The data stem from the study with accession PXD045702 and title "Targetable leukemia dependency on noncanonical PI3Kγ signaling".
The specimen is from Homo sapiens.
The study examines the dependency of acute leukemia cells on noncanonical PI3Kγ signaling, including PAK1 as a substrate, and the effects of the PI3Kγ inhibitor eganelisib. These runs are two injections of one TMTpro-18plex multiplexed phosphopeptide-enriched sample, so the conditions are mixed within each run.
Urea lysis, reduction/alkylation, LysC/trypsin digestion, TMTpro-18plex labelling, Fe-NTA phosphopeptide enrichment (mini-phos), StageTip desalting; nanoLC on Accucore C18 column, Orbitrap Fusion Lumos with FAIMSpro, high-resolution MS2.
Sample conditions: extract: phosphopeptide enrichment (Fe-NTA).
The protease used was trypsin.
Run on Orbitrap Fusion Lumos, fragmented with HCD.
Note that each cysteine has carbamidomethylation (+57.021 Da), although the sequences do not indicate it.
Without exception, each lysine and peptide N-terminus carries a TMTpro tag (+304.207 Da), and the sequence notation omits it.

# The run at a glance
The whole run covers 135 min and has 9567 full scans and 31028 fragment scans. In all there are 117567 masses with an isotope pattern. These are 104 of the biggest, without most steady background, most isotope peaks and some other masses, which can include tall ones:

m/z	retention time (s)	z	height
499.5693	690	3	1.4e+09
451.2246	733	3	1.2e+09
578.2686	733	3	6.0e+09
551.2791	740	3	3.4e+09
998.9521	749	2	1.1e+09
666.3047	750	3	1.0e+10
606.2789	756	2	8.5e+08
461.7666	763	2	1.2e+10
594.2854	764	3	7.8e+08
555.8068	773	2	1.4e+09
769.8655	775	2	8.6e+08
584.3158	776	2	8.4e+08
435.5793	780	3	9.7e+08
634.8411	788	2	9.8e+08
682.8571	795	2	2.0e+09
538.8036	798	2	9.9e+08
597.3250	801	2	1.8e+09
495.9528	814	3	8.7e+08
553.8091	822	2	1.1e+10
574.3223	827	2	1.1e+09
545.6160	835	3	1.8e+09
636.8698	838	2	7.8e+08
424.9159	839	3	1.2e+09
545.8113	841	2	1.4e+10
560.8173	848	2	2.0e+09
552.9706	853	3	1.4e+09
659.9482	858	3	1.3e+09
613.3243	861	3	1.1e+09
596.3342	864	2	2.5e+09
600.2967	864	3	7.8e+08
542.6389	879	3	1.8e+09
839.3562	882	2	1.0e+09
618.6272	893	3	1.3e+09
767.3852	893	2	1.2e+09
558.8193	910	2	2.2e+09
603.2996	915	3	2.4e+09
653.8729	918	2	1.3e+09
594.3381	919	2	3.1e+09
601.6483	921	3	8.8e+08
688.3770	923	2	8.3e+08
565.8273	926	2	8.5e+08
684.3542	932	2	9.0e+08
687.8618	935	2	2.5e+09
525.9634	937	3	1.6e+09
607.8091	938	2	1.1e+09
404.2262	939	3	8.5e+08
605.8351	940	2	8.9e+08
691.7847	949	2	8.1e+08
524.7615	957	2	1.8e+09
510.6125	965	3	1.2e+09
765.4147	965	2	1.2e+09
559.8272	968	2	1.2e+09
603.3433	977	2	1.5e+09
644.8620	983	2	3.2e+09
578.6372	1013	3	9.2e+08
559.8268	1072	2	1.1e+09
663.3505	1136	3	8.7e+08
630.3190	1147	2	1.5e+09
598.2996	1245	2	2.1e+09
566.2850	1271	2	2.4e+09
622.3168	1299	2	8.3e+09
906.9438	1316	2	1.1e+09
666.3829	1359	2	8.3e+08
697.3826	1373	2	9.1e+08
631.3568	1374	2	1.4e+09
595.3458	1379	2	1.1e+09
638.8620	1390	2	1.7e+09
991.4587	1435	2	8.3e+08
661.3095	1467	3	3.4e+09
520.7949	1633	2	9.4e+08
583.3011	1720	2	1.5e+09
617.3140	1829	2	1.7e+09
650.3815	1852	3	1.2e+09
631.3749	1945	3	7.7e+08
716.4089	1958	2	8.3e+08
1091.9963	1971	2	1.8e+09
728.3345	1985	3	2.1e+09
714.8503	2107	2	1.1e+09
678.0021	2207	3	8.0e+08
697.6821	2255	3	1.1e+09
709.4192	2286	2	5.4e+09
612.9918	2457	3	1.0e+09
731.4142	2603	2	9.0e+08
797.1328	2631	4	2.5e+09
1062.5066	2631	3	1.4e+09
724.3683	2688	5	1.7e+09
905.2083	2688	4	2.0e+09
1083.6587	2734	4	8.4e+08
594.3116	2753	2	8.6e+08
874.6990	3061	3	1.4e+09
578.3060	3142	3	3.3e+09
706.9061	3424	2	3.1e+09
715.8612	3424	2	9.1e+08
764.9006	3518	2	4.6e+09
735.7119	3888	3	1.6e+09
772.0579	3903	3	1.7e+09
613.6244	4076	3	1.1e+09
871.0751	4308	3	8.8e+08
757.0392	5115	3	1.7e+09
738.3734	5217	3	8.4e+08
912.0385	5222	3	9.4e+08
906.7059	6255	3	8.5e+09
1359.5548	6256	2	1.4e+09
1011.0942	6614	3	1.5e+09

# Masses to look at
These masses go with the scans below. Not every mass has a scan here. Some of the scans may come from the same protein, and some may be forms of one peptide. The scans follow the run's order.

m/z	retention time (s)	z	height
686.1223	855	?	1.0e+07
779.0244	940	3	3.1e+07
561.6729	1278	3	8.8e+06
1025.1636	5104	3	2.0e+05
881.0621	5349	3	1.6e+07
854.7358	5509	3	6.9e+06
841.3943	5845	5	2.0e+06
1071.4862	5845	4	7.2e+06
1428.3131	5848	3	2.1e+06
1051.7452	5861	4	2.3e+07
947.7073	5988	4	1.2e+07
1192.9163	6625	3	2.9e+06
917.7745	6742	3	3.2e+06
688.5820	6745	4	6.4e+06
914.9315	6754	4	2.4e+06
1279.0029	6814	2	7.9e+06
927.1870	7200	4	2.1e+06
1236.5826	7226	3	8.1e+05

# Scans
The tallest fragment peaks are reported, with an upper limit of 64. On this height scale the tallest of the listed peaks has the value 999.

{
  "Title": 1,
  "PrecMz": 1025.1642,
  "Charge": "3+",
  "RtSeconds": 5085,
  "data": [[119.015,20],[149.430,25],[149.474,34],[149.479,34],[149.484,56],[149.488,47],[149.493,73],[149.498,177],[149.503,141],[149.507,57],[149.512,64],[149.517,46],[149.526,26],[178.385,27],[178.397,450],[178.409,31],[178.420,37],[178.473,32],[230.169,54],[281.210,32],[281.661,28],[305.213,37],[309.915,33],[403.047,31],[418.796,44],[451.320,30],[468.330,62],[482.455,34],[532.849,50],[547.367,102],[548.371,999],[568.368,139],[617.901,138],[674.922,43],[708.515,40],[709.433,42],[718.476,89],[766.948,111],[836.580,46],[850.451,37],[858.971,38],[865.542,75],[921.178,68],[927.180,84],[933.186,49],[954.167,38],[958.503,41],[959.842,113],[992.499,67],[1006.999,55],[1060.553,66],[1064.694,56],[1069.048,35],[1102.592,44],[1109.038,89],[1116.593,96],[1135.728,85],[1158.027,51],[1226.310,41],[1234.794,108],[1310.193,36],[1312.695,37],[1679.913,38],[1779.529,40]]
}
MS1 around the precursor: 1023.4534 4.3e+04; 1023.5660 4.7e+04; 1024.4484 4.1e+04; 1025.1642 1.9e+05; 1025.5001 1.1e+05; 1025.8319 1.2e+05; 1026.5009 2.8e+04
Top candidate: KVVEAVNS[+79.9663]DS[+79.9663]DS[+79.9663]EFGIPK
Chance of being right: 0.99
Alternatives: none close
From: DNA topoisomerase 2-beta (TOP2B, Q02880)
Explained peaks:
  451.320 y1 +K
  548.371 y2 +P
  718.476 y4 +GI
  865.542 y5 +F
  836.580 b2 +KV
  418.796 b2++
  468.330 b3++ +V
  1064.694 b4 +E
  532.849 b4++
  1135.728 b5 +A
  568.368 b5++
  1234.794 b6 +V
  617.901 b6++
  674.922 b7++ +N
  709.433 b8-H3PO4++
  766.948 b9-H3PO4++
  850.451 b10-H3PO4++
  1158.027 b15-H3PO4++
  992.499 precursor-H3PO4+++
  305.213 cleaved tag

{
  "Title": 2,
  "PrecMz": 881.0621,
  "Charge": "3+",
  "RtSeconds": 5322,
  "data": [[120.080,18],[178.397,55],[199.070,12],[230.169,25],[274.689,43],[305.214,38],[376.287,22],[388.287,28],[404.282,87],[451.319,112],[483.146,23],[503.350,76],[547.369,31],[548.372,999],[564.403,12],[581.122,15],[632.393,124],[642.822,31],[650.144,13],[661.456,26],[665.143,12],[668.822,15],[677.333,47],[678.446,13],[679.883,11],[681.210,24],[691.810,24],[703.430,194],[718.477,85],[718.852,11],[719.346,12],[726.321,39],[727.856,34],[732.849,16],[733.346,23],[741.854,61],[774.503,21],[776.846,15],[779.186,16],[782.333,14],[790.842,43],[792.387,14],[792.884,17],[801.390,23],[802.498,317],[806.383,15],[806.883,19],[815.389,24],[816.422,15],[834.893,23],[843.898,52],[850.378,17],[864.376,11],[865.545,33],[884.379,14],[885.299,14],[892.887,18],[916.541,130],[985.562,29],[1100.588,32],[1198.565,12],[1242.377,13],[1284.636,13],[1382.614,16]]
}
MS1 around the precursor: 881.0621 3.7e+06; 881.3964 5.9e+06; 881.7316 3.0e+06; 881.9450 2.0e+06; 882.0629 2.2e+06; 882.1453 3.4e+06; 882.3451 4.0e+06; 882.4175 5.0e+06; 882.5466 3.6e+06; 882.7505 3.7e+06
Against scan 1, the neutral mass is about 432.31 Da lighter. Recurring here: scan 1's y1, y2, y4 and y5. Shifted by that mass: scan 1's b2 to 404.282 (b1 here), b4 to 632.393 (b3 here), b5 to 703.430 (b4 here), b6 to 802.498 (b5 here).
Top candidate: VVEAVNS[+79.9663]DS[+79.9663]DS[+79.9663]EFGIPK
Chance of being right: 0.98
Alternatives: none close
From: DNA topoisomerase 2-beta (TOP2B, Q02880)
Explained peaks:
  451.319 y1 +K
  548.372 y2 +P
  274.689 y2++
  661.456 y3 +I
  718.477 y4 +G
  865.545 y5 +F
  404.282 b1 +V
  503.350 b2 +V
  632.393 b3 +E
  703.430 b4 +A
  802.498 b5 +V
  916.541 b6 +N
  1198.565 b8 +S[+79.9663]D
  985.562 b7-H3PO4
  1100.588 b8-H3PO4
  1382.614 b10-H3PO4
  376.287 a1
  774.503 a5
  120.080 F immonium
  305.214 cleaved tag

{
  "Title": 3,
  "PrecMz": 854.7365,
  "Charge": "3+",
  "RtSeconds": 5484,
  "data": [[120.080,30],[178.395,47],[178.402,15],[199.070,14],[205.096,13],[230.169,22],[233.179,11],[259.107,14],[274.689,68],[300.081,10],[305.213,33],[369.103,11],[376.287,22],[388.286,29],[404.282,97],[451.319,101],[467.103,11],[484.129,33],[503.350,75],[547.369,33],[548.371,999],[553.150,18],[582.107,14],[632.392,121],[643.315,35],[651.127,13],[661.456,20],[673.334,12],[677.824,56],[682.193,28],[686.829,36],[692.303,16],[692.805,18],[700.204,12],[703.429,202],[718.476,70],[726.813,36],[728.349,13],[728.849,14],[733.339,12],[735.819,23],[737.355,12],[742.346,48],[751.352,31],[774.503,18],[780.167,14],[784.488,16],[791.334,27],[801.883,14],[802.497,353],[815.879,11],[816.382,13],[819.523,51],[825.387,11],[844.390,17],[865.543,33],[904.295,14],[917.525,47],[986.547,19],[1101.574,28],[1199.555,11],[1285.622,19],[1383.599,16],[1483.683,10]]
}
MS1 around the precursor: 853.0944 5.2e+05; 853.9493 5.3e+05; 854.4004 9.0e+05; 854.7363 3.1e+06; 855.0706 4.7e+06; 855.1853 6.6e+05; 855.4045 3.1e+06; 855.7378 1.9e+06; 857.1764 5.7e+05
Compared with scan 2, the neutral mass is about 78.98 Da lighter. Shared peaks include that scan's b4, b5, y1, y2, y2++, y3, y4 and y5.
Top candidate: VVEAVN[+0.9840]S[+79.9663]DSDS[+79.9663]EFGIPK
Chance of being right: 0.90
Alternatives: none close
From: DNA topoisomerase 2-beta (TOP2B, Q02880)
Explained peaks:
  451.319 y1 +K
  548.371 y2 +P
  274.689 y2++
  661.456 y3 +I
  718.476 y4 +G
  865.543 y5 +F
  404.282 b1 +V
  503.350 b2 +V
  632.392 b3 +E
  703.429 b4 +A
  802.497 b5 +V
  917.525 b6 +N[+0.9840]
  1199.555 b8 +S[+79.9663]D
  784.488 b5-H2O
  986.547 b7-H3PO4
  1101.574 b8-H3PO4
  1383.599 b10-H2O
  376.287 a1
  774.503 a5
  205.096 FG internal
  120.080 F immonium
  305.213 cleaved tag

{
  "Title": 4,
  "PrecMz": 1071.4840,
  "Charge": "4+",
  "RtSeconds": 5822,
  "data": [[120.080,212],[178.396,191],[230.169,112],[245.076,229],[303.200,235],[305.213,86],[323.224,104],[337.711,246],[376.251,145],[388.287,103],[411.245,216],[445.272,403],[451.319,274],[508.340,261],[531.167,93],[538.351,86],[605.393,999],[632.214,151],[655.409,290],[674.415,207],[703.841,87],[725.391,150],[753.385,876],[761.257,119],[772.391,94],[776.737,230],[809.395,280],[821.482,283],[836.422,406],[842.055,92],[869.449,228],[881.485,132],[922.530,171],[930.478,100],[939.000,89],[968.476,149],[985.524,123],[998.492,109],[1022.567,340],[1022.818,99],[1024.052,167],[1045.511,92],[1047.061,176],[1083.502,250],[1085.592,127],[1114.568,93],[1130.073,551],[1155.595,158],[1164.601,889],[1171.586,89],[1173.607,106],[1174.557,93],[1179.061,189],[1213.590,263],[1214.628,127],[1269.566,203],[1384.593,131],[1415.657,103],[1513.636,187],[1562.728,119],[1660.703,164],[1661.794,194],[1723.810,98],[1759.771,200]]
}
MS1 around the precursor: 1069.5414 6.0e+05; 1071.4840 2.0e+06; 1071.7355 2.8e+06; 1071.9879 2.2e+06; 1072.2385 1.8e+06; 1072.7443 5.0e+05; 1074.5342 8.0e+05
Top candidate: AS[+79.9663]PITNDGEDEFVPS[+79.9663]DGLDKDEYTFS[+79.9663]PGK
Chance of being right: 0.98
Alternatives: none close
From: DNA topoisomerase 2-beta (TOP2B, Q02880)
Explained peaks:
  451.319 y1 +K
  508.340 y2 +G
  605.393 y3 +P
  303.200 y3++
  772.391 y4 +S[+79.9663]
  930.478 y10++
  842.055 y16+++
  376.251 b1 +A
  753.385 b4 +S[+79.9663]PI
  968.476 b6 +TN
  1083.502 b7 +D
  1269.566 b9 +GE
  1384.593 b10 +D
  1513.636 b11 +E
  1660.703 b12 +F
  1759.771 b13 +V
  674.415 y4-H3PO4
  337.711 y4-H3PO4++
  821.482 y5-H3PO4
  411.245 y5-H3PO4++
  922.530 y6-H3PO4
  1085.592 y7-H3PO4
  1214.628 y8-H3PO4
  881.485 y10-H3PO4++
  939.000 y11-H3PO4++
  1024.052 y13-H3PO4++
  1213.590 y16-H3PO4++
  445.272 b2-H3PO4
  655.409 b4-H3PO4
  836.422 b5-H2O
  985.524 b7-H3PO4
  1171.586 b9-H3PO4
  1415.657 b11-H3PO4
  1562.728 b12-H3PO4
  1661.794 b13-H3PO4
  725.391 a4
  245.076 ED internal
  120.080 F immonium
  305.213 cleaved tag

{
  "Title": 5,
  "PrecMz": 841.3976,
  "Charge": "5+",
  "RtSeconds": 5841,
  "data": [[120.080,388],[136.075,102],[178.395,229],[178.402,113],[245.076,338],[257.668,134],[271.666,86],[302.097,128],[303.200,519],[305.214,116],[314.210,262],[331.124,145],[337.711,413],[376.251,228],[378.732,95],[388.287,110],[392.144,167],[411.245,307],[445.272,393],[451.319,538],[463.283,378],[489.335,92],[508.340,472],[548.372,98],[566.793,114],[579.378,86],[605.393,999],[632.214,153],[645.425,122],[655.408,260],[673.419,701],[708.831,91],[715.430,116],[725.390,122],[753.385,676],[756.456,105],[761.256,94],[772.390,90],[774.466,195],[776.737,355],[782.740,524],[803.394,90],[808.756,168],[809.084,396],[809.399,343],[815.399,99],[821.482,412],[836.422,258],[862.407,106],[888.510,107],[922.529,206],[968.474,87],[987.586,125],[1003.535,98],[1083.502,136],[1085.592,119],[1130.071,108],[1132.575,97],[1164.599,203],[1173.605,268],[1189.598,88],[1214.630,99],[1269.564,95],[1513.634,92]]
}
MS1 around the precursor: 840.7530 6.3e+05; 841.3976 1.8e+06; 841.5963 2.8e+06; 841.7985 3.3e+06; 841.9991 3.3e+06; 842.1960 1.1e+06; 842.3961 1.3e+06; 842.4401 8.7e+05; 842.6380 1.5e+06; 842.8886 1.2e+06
Relative to scan 4, the neutral mass is about 79.96 Da lighter. Shared peaks include that scan's b7, b9, b11, y1, y2, y3, y3++ and y4. Moved by the same mass, divided by the ion's charge: that scan's y16+++ to 815.399.
Top candidate: AS[+79.9663]PITNDGEDEFVPSDGLDKDEYTFS[+79.9663]PGK
Chance of being right: 0.98
Alternatives: none close
From: DNA topoisomerase 2-beta (TOP2B, Q02880)
Explained peaks:
  451.319 y1 +K
  508.340 y2 +G
  605.393 y3 +P
  303.200 y3++
  772.390 y4 +S[+79.9663]
  815.399 y16+++
  376.251 b1 +A
  753.385 b4 +S[+79.9663]PI
  968.474 b6 +TN
  1083.502 b7 +D
  1269.564 b9 +GE
  1513.634 b11 +DE
  337.711 y4-H3PO4++
  821.482 y5-H3PO4
  411.245 y5-H3PO4++
  922.529 y6-H3PO4
  1085.592 y7-H3PO4
  1214.630 y8-H3PO4
  1173.605 y16-H3PO4++
  445.272 b2-H3PO4
  655.408 b4-H3PO4
  756.456 b5-H3PO4
  836.422 b5-H2O
  725.390 a4
  245.076 ED internal
  302.097 DGE internal
  331.124 TND internal
  392.144 DEF internal
  120.080 F immonium
  136.075 Y immonium
  305.214 cleaved tag

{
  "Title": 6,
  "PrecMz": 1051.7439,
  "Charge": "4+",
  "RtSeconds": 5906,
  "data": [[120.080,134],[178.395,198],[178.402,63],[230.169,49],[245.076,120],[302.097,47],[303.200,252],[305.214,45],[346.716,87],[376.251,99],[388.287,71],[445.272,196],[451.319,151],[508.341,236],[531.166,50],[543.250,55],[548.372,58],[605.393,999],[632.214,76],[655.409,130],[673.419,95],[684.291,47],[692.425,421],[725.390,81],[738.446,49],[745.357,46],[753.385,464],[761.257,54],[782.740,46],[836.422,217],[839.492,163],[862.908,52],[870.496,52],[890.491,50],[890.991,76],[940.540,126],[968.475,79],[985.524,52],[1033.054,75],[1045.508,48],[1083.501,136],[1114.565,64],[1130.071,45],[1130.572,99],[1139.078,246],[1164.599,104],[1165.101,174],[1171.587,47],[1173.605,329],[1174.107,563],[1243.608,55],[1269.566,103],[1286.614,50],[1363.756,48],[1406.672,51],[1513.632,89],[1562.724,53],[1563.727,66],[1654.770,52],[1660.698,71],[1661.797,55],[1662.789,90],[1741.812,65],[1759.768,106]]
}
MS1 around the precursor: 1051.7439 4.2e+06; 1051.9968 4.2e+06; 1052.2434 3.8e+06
Top candidate: AS[+79.9663]PITNDGEDEFVPS[+79.9663]DGLDKDEYTFSPGK at M+1
Chance of being right: 0.99
Alternatives: none close
From: DNA topoisomerase 2-beta (TOP2B, Q02880)
Explained peaks:
  451.319 y1 +K
  508.341 y2 +G
  605.393 y3 +P
  303.200 y3++
  692.425 y4 +S
  346.716 y4++
  839.492 y5 +F
  940.540 y6 +T
  890.491 y10++
  1033.054 y13++ +GLD
  376.251 b1 +A
  543.250 b2 +S[+79.9663]
  753.385 b4 +PI
  968.475 b6 +TN
  1083.501 b7 +D
  1269.566 b9 +GE
  1513.632 b11 +DE
  1660.698 b12 +F
  1759.768 b13 +V
  1173.605 y16-H3PO4++
  445.272 b2-H3PO4
  655.409 b4-H3PO4
  836.422 b5-H2O
  870.496 b6-H3PO4
  985.524 b7-H3PO4
  1171.587 b9-H3PO4
  1286.614 b10-H3PO4
  1562.724 b12-H3PO4
  1661.797 b13-H3PO4
  725.390 a4
  245.076 ED internal
  302.097 DGE internal
  120.080 F immonium
  305.214 cleaved tag
  890.991 y10++ M+1
  1174.107 y16-H3PO4++ M+1
  1563.727 b12-H3PO4 M+1
  1662.789 b13-H3PO4 M+1

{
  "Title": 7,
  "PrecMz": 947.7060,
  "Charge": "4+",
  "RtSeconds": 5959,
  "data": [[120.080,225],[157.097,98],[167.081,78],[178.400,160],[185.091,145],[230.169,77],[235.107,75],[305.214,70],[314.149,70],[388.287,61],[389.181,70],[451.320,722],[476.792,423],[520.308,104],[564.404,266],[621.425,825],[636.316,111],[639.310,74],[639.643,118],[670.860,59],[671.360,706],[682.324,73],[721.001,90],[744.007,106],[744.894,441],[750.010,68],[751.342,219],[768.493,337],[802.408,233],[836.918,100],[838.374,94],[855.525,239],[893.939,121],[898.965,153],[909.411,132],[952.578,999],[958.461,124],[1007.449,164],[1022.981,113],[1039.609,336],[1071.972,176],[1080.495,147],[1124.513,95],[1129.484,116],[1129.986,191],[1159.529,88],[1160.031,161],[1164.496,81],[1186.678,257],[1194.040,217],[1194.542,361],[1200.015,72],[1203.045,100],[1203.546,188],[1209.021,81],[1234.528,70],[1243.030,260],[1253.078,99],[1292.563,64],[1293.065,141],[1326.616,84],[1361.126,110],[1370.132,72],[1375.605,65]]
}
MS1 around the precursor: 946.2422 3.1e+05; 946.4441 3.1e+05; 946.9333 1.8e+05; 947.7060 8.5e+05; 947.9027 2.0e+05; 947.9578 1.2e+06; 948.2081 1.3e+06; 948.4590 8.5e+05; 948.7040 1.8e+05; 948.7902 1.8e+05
Top candidate: SEDDSAKFDS[+79.9663]NEEDSASVFSPSFGLK
Chance of being right: 0.99
Alternatives: none close
From: DNA topoisomerase 2-beta (TOP2B, Q02880)
Explained peaks:
  451.320 y1 +K
  564.404 y2 +L
  621.425 y3 +G
  768.493 y4 +F
  855.525 y5 +S
  952.578 y6 +P
  476.792 y6++
  1039.609 y7 +S
  520.308 y7++
  1186.678 y8 +F
  636.316 b3 +SED
  751.342 b4 +D
  838.374 b5 +S
  909.411 b6 +A
  671.360 b7++ +K
  744.894 b8++ +F
  802.408 b9++ +D
  1007.449 b12++ +S[+79.9663]NE
  1071.972 b13++ +E
  1129.484 b14++ +D
  836.918 b10-H3PO4++
  893.939 b11-H3PO4++
  958.461 b12-H3PO4++
  1022.981 b13-H3PO4++
  1080.495 b14-H3PO4++
  1164.496 b15-NH3++
  1159.529 b16-H3PO4++
  1200.015 b16-NH3++
  1203.045 b17-H3PO4++
  1243.030 b17-H2O++
  1292.563 b18-H2O++
  1293.065 b18-NH3++
  157.097 SP-CO internal
  167.081 SP-H2O internal
  185.091 SP internal
  235.107 FS internal
  389.181 PSFG internal
  120.080 F immonium
  305.214 cleaved tag
  1129.986 b14++ M+1
  1160.031 b16-H3PO4++ M+1
  1203.546 b17-H3PO4++ M+1

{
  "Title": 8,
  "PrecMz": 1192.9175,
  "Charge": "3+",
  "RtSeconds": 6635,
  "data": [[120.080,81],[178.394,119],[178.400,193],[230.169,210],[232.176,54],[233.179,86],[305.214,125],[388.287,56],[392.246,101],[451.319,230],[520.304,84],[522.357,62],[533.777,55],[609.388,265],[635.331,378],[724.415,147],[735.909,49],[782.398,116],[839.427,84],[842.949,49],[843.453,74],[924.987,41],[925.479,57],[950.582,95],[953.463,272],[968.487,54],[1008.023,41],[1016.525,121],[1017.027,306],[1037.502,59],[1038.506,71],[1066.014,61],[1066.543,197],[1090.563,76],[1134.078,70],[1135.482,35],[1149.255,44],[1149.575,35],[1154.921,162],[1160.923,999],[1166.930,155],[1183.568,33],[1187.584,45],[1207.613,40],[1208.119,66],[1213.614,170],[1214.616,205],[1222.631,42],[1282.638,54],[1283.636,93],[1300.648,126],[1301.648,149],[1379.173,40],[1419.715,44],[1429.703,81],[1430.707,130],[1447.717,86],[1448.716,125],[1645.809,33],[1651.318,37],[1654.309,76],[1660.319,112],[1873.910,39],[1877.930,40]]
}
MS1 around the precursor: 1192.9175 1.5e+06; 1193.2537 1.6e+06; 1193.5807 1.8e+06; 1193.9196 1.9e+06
Top candidate: SQDFGNLFSFPSYSQKS[+79.9663]EDDSAK
Chance of being right: 0.95
Alternatives: none close
From: DNA topoisomerase 2-beta (TOP2B, Q02880)
Explained peaks:
  451.319 y1 +K
  522.357 y2 +A
  609.388 y3 +S
  724.415 y4 +D
  968.487 y6 +ED
  1135.482 y7 +S[+79.9663]
  392.246 b1 +S
  520.304 b2 +Q
  635.331 b3 +D
  782.398 b4 +F
  839.427 b5 +G
  953.463 b6 +N
  1066.543 b7 +L
  1213.614 b8 +F
  1300.648 b9 +S
  1447.717 b10 +F
  1037.502 y7-H3PO4
  842.949 y10-H3PO4++
  1016.525 y13-H3PO4++
  1282.638 b9-H2O
  1429.703 b10-H2O
  1419.715 a10
  120.080 F immonium
  305.214 cleaved tag
  843.453 y10-H3PO4++ M+1
  1038.506 y7-H3PO4 M+1
  1214.616 b8 M+1
  1301.648 b9 M+1
  1430.707 b10-H2O M+1
  1448.716 b10 M+1

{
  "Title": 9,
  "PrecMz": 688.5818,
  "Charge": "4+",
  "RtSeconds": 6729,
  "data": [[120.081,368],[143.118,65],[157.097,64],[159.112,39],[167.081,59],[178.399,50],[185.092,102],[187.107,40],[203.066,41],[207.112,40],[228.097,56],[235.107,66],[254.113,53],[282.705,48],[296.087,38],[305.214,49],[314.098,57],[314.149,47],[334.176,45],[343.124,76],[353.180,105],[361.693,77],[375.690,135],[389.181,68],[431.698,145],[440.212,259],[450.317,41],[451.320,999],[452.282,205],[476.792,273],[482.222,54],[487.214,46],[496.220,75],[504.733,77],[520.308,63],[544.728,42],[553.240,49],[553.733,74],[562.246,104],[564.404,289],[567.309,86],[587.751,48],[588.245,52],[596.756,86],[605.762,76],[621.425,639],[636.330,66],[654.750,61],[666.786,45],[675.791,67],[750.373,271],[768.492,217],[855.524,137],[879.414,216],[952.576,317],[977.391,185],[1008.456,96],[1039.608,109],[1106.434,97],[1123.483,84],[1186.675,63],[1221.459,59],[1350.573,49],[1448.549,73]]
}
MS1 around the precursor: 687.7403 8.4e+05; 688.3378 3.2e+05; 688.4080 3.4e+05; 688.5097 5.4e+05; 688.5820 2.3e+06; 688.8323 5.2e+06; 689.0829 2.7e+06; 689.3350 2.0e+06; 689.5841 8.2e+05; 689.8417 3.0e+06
Against scan 7, the neutral mass is about 1036.50 Da lighter. Recurring here: that scan's y3, y4, y5, y6, y6++, y7, y7++ and y8.
Top candidate: FDS[+79.9663]NEEDSASVFSPSFGLK
Chance of being right: 0.99
Alternatives: none close
From: DNA topoisomerase 2-beta (TOP2B, Q02880)
Explained peaks:
  451.320 y1 +K
  564.404 y2 +L
  282.705 y2++
  621.425 y3 +G
  768.492 y4 +F
  855.524 y5 +S
  952.576 y6 +P
  476.792 y6++
  1039.608 y7 +S
  520.308 y7++
  1186.675 y8 +F
  452.282 b1 +F
  567.309 b2 +D
  977.391 b5 +S[+79.9663]NE
  1106.434 b6 +E
  1221.459 b7 +D
  636.330 b3-H3PO4
  750.373 b4-H3PO4
  879.414 b5-H3PO4
  1008.456 b6-H3PO4
  1123.483 b7-H3PO4
  1448.549 b10-H2O
  157.097 SP-CO internal
  159.112 SV-CO internal
  167.081 SP-H2O internal
  185.092 SP internal
  187.107 SV internal
  203.066 DS internal
  207.112 FS-CO internal
  235.107 FS internal
  334.176 SVF internal
  389.181 PSFG internal
  120.081 F immonium
  305.214 cleaved tag

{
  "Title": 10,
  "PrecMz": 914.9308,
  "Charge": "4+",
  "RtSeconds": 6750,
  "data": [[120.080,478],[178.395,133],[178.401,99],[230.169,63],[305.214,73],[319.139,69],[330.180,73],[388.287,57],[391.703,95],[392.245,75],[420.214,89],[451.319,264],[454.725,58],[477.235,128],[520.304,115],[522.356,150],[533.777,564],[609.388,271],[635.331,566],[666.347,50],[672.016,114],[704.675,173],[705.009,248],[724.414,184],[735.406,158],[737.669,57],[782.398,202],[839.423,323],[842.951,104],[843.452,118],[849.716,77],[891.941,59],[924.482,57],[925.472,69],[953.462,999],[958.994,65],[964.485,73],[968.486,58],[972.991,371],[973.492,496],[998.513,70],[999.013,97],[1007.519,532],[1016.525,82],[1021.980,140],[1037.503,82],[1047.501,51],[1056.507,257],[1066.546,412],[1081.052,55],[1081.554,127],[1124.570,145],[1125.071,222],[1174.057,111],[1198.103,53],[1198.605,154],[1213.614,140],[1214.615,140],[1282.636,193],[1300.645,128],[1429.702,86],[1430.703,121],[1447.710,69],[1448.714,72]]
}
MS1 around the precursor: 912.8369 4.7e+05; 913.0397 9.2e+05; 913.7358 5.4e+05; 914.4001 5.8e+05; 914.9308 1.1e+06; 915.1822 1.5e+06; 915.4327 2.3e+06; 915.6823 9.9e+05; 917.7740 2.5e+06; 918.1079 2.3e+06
Relative to scan 8, this peptide measures about 79.96 Da heavier. Recurring here: that scan's b8, b9, b10, y1, y2, y3, y4 and y6.
Top candidate: SQDFGNLFSFPS[+79.9663]YSQKS[+79.9663]EDDSAK
Chance of being right: 0.95
Alternatives: none close
From: DNA topoisomerase 2-beta (TOP2B, Q02880)
Explained peaks:
  451.319 y1 +K
  522.356 y2 +A
  609.388 y3 +S
  724.414 y4 +D
  968.486 y6 +ED
  891.941 y10++
  392.245 b1 +S
  520.304 b2 +Q
  635.331 b3 +D
  782.398 b4 +F
  839.423 b5 +G
  953.462 b6 +N
  1066.546 b7 +L
  1213.614 b8 +F
  1300.645 b9 +S
  1447.710 b10 +F
  1037.503 y7-H3PO4
  735.406 y8-H3PO4++
  842.951 y10-H3PO4++
  924.482 y11-H3PO4++
  1056.507 y13-H3PO4++
  1282.636 b9-H2O
  1429.702 b10-H2O
  925.472 a6
  319.139 FGN internal
  120.080 F immonium
  305.214 cleaved tag
  843.452 y10-H3PO4++ M+1
  1214.615 b8 M+1
  1430.703 b10-H2O M+1
  1448.714 b10 M+1

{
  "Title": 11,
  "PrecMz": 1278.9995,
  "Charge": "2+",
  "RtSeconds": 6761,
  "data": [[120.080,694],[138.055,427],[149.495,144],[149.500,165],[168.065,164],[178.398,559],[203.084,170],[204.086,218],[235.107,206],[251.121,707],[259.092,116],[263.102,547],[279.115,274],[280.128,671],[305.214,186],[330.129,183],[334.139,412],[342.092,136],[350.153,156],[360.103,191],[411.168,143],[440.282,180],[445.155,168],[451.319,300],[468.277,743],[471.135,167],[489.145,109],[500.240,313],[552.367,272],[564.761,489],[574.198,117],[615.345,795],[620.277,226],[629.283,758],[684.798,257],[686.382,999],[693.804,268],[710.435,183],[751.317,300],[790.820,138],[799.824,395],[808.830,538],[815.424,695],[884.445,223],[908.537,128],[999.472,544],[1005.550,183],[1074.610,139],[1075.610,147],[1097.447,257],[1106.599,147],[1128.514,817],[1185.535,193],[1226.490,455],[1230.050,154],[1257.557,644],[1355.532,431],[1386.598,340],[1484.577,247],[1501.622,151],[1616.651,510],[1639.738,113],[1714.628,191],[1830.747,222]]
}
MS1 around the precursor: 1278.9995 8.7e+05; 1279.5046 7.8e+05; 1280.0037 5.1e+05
Top candidate: YFAES[+79.9663]DEEEDDVDFAMFN
Chance of being right: 0.99
Alternatives: none close
From: DNA topoisomerase 2-beta (TOP2B, Q02880)
Explained peaks:
  280.128 y2 +FN
  411.168 y3 +M
  468.277 b1 +Y
  615.345 b2 +F
  686.382 b3 +A
  815.424 b4 +E
  1097.447 b6 +S[+79.9663]D
  1226.490 b7 +E
  1355.532 b8 +E
  1484.577 b9 +E
  1714.628 b11 +DD
  263.102 y2-NH3
  884.445 b5-H3PO4
  999.472 b6-H3PO4
  1128.514 b7-H3PO4
  1257.557 b8-H3PO4
  1386.598 b9-H3PO4
  1501.622 b10-H3PO4
  1616.651 b11-H3PO4
  1830.747 b13-H3PO4
  440.282 a1
  203.084 AM internal
  251.121 MF-CO internal
  259.092 EE internal
  279.115 MF internal
  330.129 DDV internal
  334.139 DFA internal
  342.092 EDD-H2O internal
  350.153 FAM internal
  360.103 EDD internal
  445.155 DDVD internal
  489.145 EEDD internal
  120.080 F immonium
  305.214 cleaved tag

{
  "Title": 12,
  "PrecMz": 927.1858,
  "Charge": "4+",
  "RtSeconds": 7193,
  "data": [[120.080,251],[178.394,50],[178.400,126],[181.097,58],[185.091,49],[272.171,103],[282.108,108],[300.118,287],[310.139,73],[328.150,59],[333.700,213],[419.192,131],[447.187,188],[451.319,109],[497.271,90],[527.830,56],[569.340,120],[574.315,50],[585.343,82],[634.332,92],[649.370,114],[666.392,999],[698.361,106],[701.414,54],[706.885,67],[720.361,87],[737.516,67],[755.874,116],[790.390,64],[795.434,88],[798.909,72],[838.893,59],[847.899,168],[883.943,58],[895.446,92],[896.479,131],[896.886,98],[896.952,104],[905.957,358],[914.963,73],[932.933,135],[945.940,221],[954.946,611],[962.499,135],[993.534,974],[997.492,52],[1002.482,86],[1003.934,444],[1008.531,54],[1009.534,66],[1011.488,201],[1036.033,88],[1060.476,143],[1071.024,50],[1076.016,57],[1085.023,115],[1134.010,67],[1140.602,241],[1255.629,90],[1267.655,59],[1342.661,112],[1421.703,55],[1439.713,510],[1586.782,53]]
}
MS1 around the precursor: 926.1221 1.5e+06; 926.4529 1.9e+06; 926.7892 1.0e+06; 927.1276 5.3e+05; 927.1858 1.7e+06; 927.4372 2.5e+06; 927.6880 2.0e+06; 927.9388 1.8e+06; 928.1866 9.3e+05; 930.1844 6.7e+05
Top candidate: KTS[+79.9663]FDQDS[+79.9663]DVDIFPSDFPTEPPSLPR
Chance of being right: 0.70
Alternatives: KT[+79.9663]SFDQDS[+79.9663]DVDIFPSDFPTEPPSLPR (confidence 0.30)
These differ only in where the modification sits.
From: DNA topoisomerase 2-beta (TOP2B, Q02880)
Explained peaks under the best match:
  272.171 y2 +PR
  569.340 y5 +PSL
  666.392 y6 +P
  333.700 y6++
  795.434 y7 +E
  896.479 y8 +T
  993.534 y9 +P
  497.271 y9++
  1140.602 y10 +F
  1255.629 y11 +D
  1342.661 y12 +S
  1439.713 y13 +P
  720.361 y13++
  1586.782 y14 +F
  737.516 b1 +K
  1267.655 b5
  634.332 b5++
  698.361 b6++ +Q
  755.874 b7++ +D
  896.886 b9++ +S[+79.9663]D
  1003.934 b11++ +VD
  1060.476 b12++ +I
  1134.010 b13++ +F
  649.370 y6-NH3
  1421.703 y13-H2O
  527.830 b4-H3PO4++
  585.343 b5-H3PO4++
  706.885 b7-H3PO4++
  790.390 b8-H3PO4++
  847.899 b9-H3PO4++
  954.946 b11-H3PO4++
  1011.488 b12-H3PO4++
  1085.023 b13-H3PO4++
  185.091 PS internal
  282.108 PSD-H2O internal
  300.118 PSD internal
  310.139 PTE-H2O internal
  328.150 PTE internal
  447.187 FPSD internal
  120.080 F immonium

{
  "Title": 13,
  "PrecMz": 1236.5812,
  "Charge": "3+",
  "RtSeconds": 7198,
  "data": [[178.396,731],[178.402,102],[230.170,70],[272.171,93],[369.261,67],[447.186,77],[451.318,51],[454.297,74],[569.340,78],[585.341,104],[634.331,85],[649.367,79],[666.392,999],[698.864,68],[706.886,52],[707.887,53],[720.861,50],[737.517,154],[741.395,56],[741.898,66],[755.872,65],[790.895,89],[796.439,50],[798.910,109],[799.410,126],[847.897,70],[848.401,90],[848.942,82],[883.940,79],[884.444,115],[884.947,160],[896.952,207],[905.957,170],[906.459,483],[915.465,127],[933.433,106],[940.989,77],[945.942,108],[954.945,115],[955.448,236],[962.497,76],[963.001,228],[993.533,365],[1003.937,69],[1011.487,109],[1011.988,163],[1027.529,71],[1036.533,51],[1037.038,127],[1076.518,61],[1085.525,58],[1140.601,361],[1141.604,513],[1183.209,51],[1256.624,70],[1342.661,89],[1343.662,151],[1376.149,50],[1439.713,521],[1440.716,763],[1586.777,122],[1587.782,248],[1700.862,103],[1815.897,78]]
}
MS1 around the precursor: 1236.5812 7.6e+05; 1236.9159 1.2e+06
Top candidate: KTS[+79.9663]FDQDS[+79.9663]DVDIFPSDFPTEPPSLPR at M+2
Chance of being right: 0.85
Alternatives: KT[+79.9663]SFDQDS[+79.9663]DVDIFPSDFPTEPPSLPR at M+2 (confidence 0.15)
These differ only in where the modification sits.
From: DNA topoisomerase 2-beta (TOP2B, Q02880)
Explained peaks under the best match:
  272.171 y2 +PR
  569.340 y5 +PSL
  666.392 y6 +P
  993.533 y9 +PTE
  1140.601 y10 +F
  1342.661 y12 +SD
  1439.713 y13 +P
  1586.777 y14 +F
  737.517 b1 +K
  369.261 b1++
  634.331 b5++
  755.872 b7++ +QD
  1003.937 b11++
  649.367 y6-NH3
  454.297 b3-H3PO4++
  585.341 b5-H3PO4++
  706.886 b7-H3PO4++
  847.897 b9-H3PO4++
  954.945 b11-H3PO4++
  1011.487 b12-H3PO4++
  447.186 FPSD internal
  848.401 b9-H3PO4++ M+1
  955.448 b11-H3PO4++ M+1
  1011.988 b12-H3PO4++ M+1
  1141.604 y10 M+1
  1343.662 y12 M+1
  1440.716 y13 M+1
  1587.782 y14 M+1

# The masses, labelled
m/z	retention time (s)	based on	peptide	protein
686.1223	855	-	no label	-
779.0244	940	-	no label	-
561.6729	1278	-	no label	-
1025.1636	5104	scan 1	KVVEAVNS[+79.9663]DS[+79.9663]DS[+79.9663]EFGIPK	TOP2B
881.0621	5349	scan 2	VVEAVNS[+79.9663]DS[+79.9663]DS[+79.9663]EFGIPK	TOP2B
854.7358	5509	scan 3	VVEAVN[+0.9840]S[+79.9663]DSDS[+79.9663]EFGIPK	TOP2B
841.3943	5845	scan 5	AS[+79.9663]PITNDGEDEFVPSDGLDKDEYTFS[+79.9663]PGK	TOP2B
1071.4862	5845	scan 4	AS[+79.9663]PITNDGEDEFVPS[+79.9663]DGLDKDEYTFS[+79.9663]PGK	TOP2B
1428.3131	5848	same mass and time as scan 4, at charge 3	AS[+79.9663]PITNDGEDEFVPS[+79.9663]DGLDKDEYTFS[+79.9663]PGK	TOP2B
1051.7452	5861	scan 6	AS[+79.9663]PITNDGEDEFVPS[+79.9663]DGLDKDEYTFSPGK at M+1	TOP2B
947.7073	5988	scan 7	SEDDSAKFDS[+79.9663]NEEDSASVFSPSFGLK	TOP2B
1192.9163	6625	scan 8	SQDFGNLFSFPSYSQKS[+79.9663]EDDSAK	TOP2B
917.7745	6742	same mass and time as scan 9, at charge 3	FDS[+79.9663]NEEDSASVFSPSFGLK	TOP2B
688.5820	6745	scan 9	FDS[+79.9663]NEEDSASVFSPSFGLK	TOP2B
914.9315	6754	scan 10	SQDFGNLFSFPS[+79.9663]YSQKS[+79.9663]EDDSAK	TOP2B
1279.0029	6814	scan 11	YFAES[+79.9663]DEEEDDVDFAMFN	TOP2B
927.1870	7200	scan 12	KTS[+79.9663]FDQDS[+79.9663]DVDIFPSDFPTEPPSLPR (site uncertain)	TOP2B
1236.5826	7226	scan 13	KTS[+79.9663]FDQDS[+79.9663]DVDIFPSDFPTEPPSLPR at M+2 (site uncertain)	TOP2B

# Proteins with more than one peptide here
- Scans 1, 2, 3, 4, 5, 6, 7, 8, 9, 10, 11, 12 and 13: 8 peptides of DNA topoisomerase 2-beta (TOP2B, Q02880). These scans cover residues 1399-1427, 1441-1482, 1515-1532, 1574-1599 and 1609-1626 of its 1626 residues.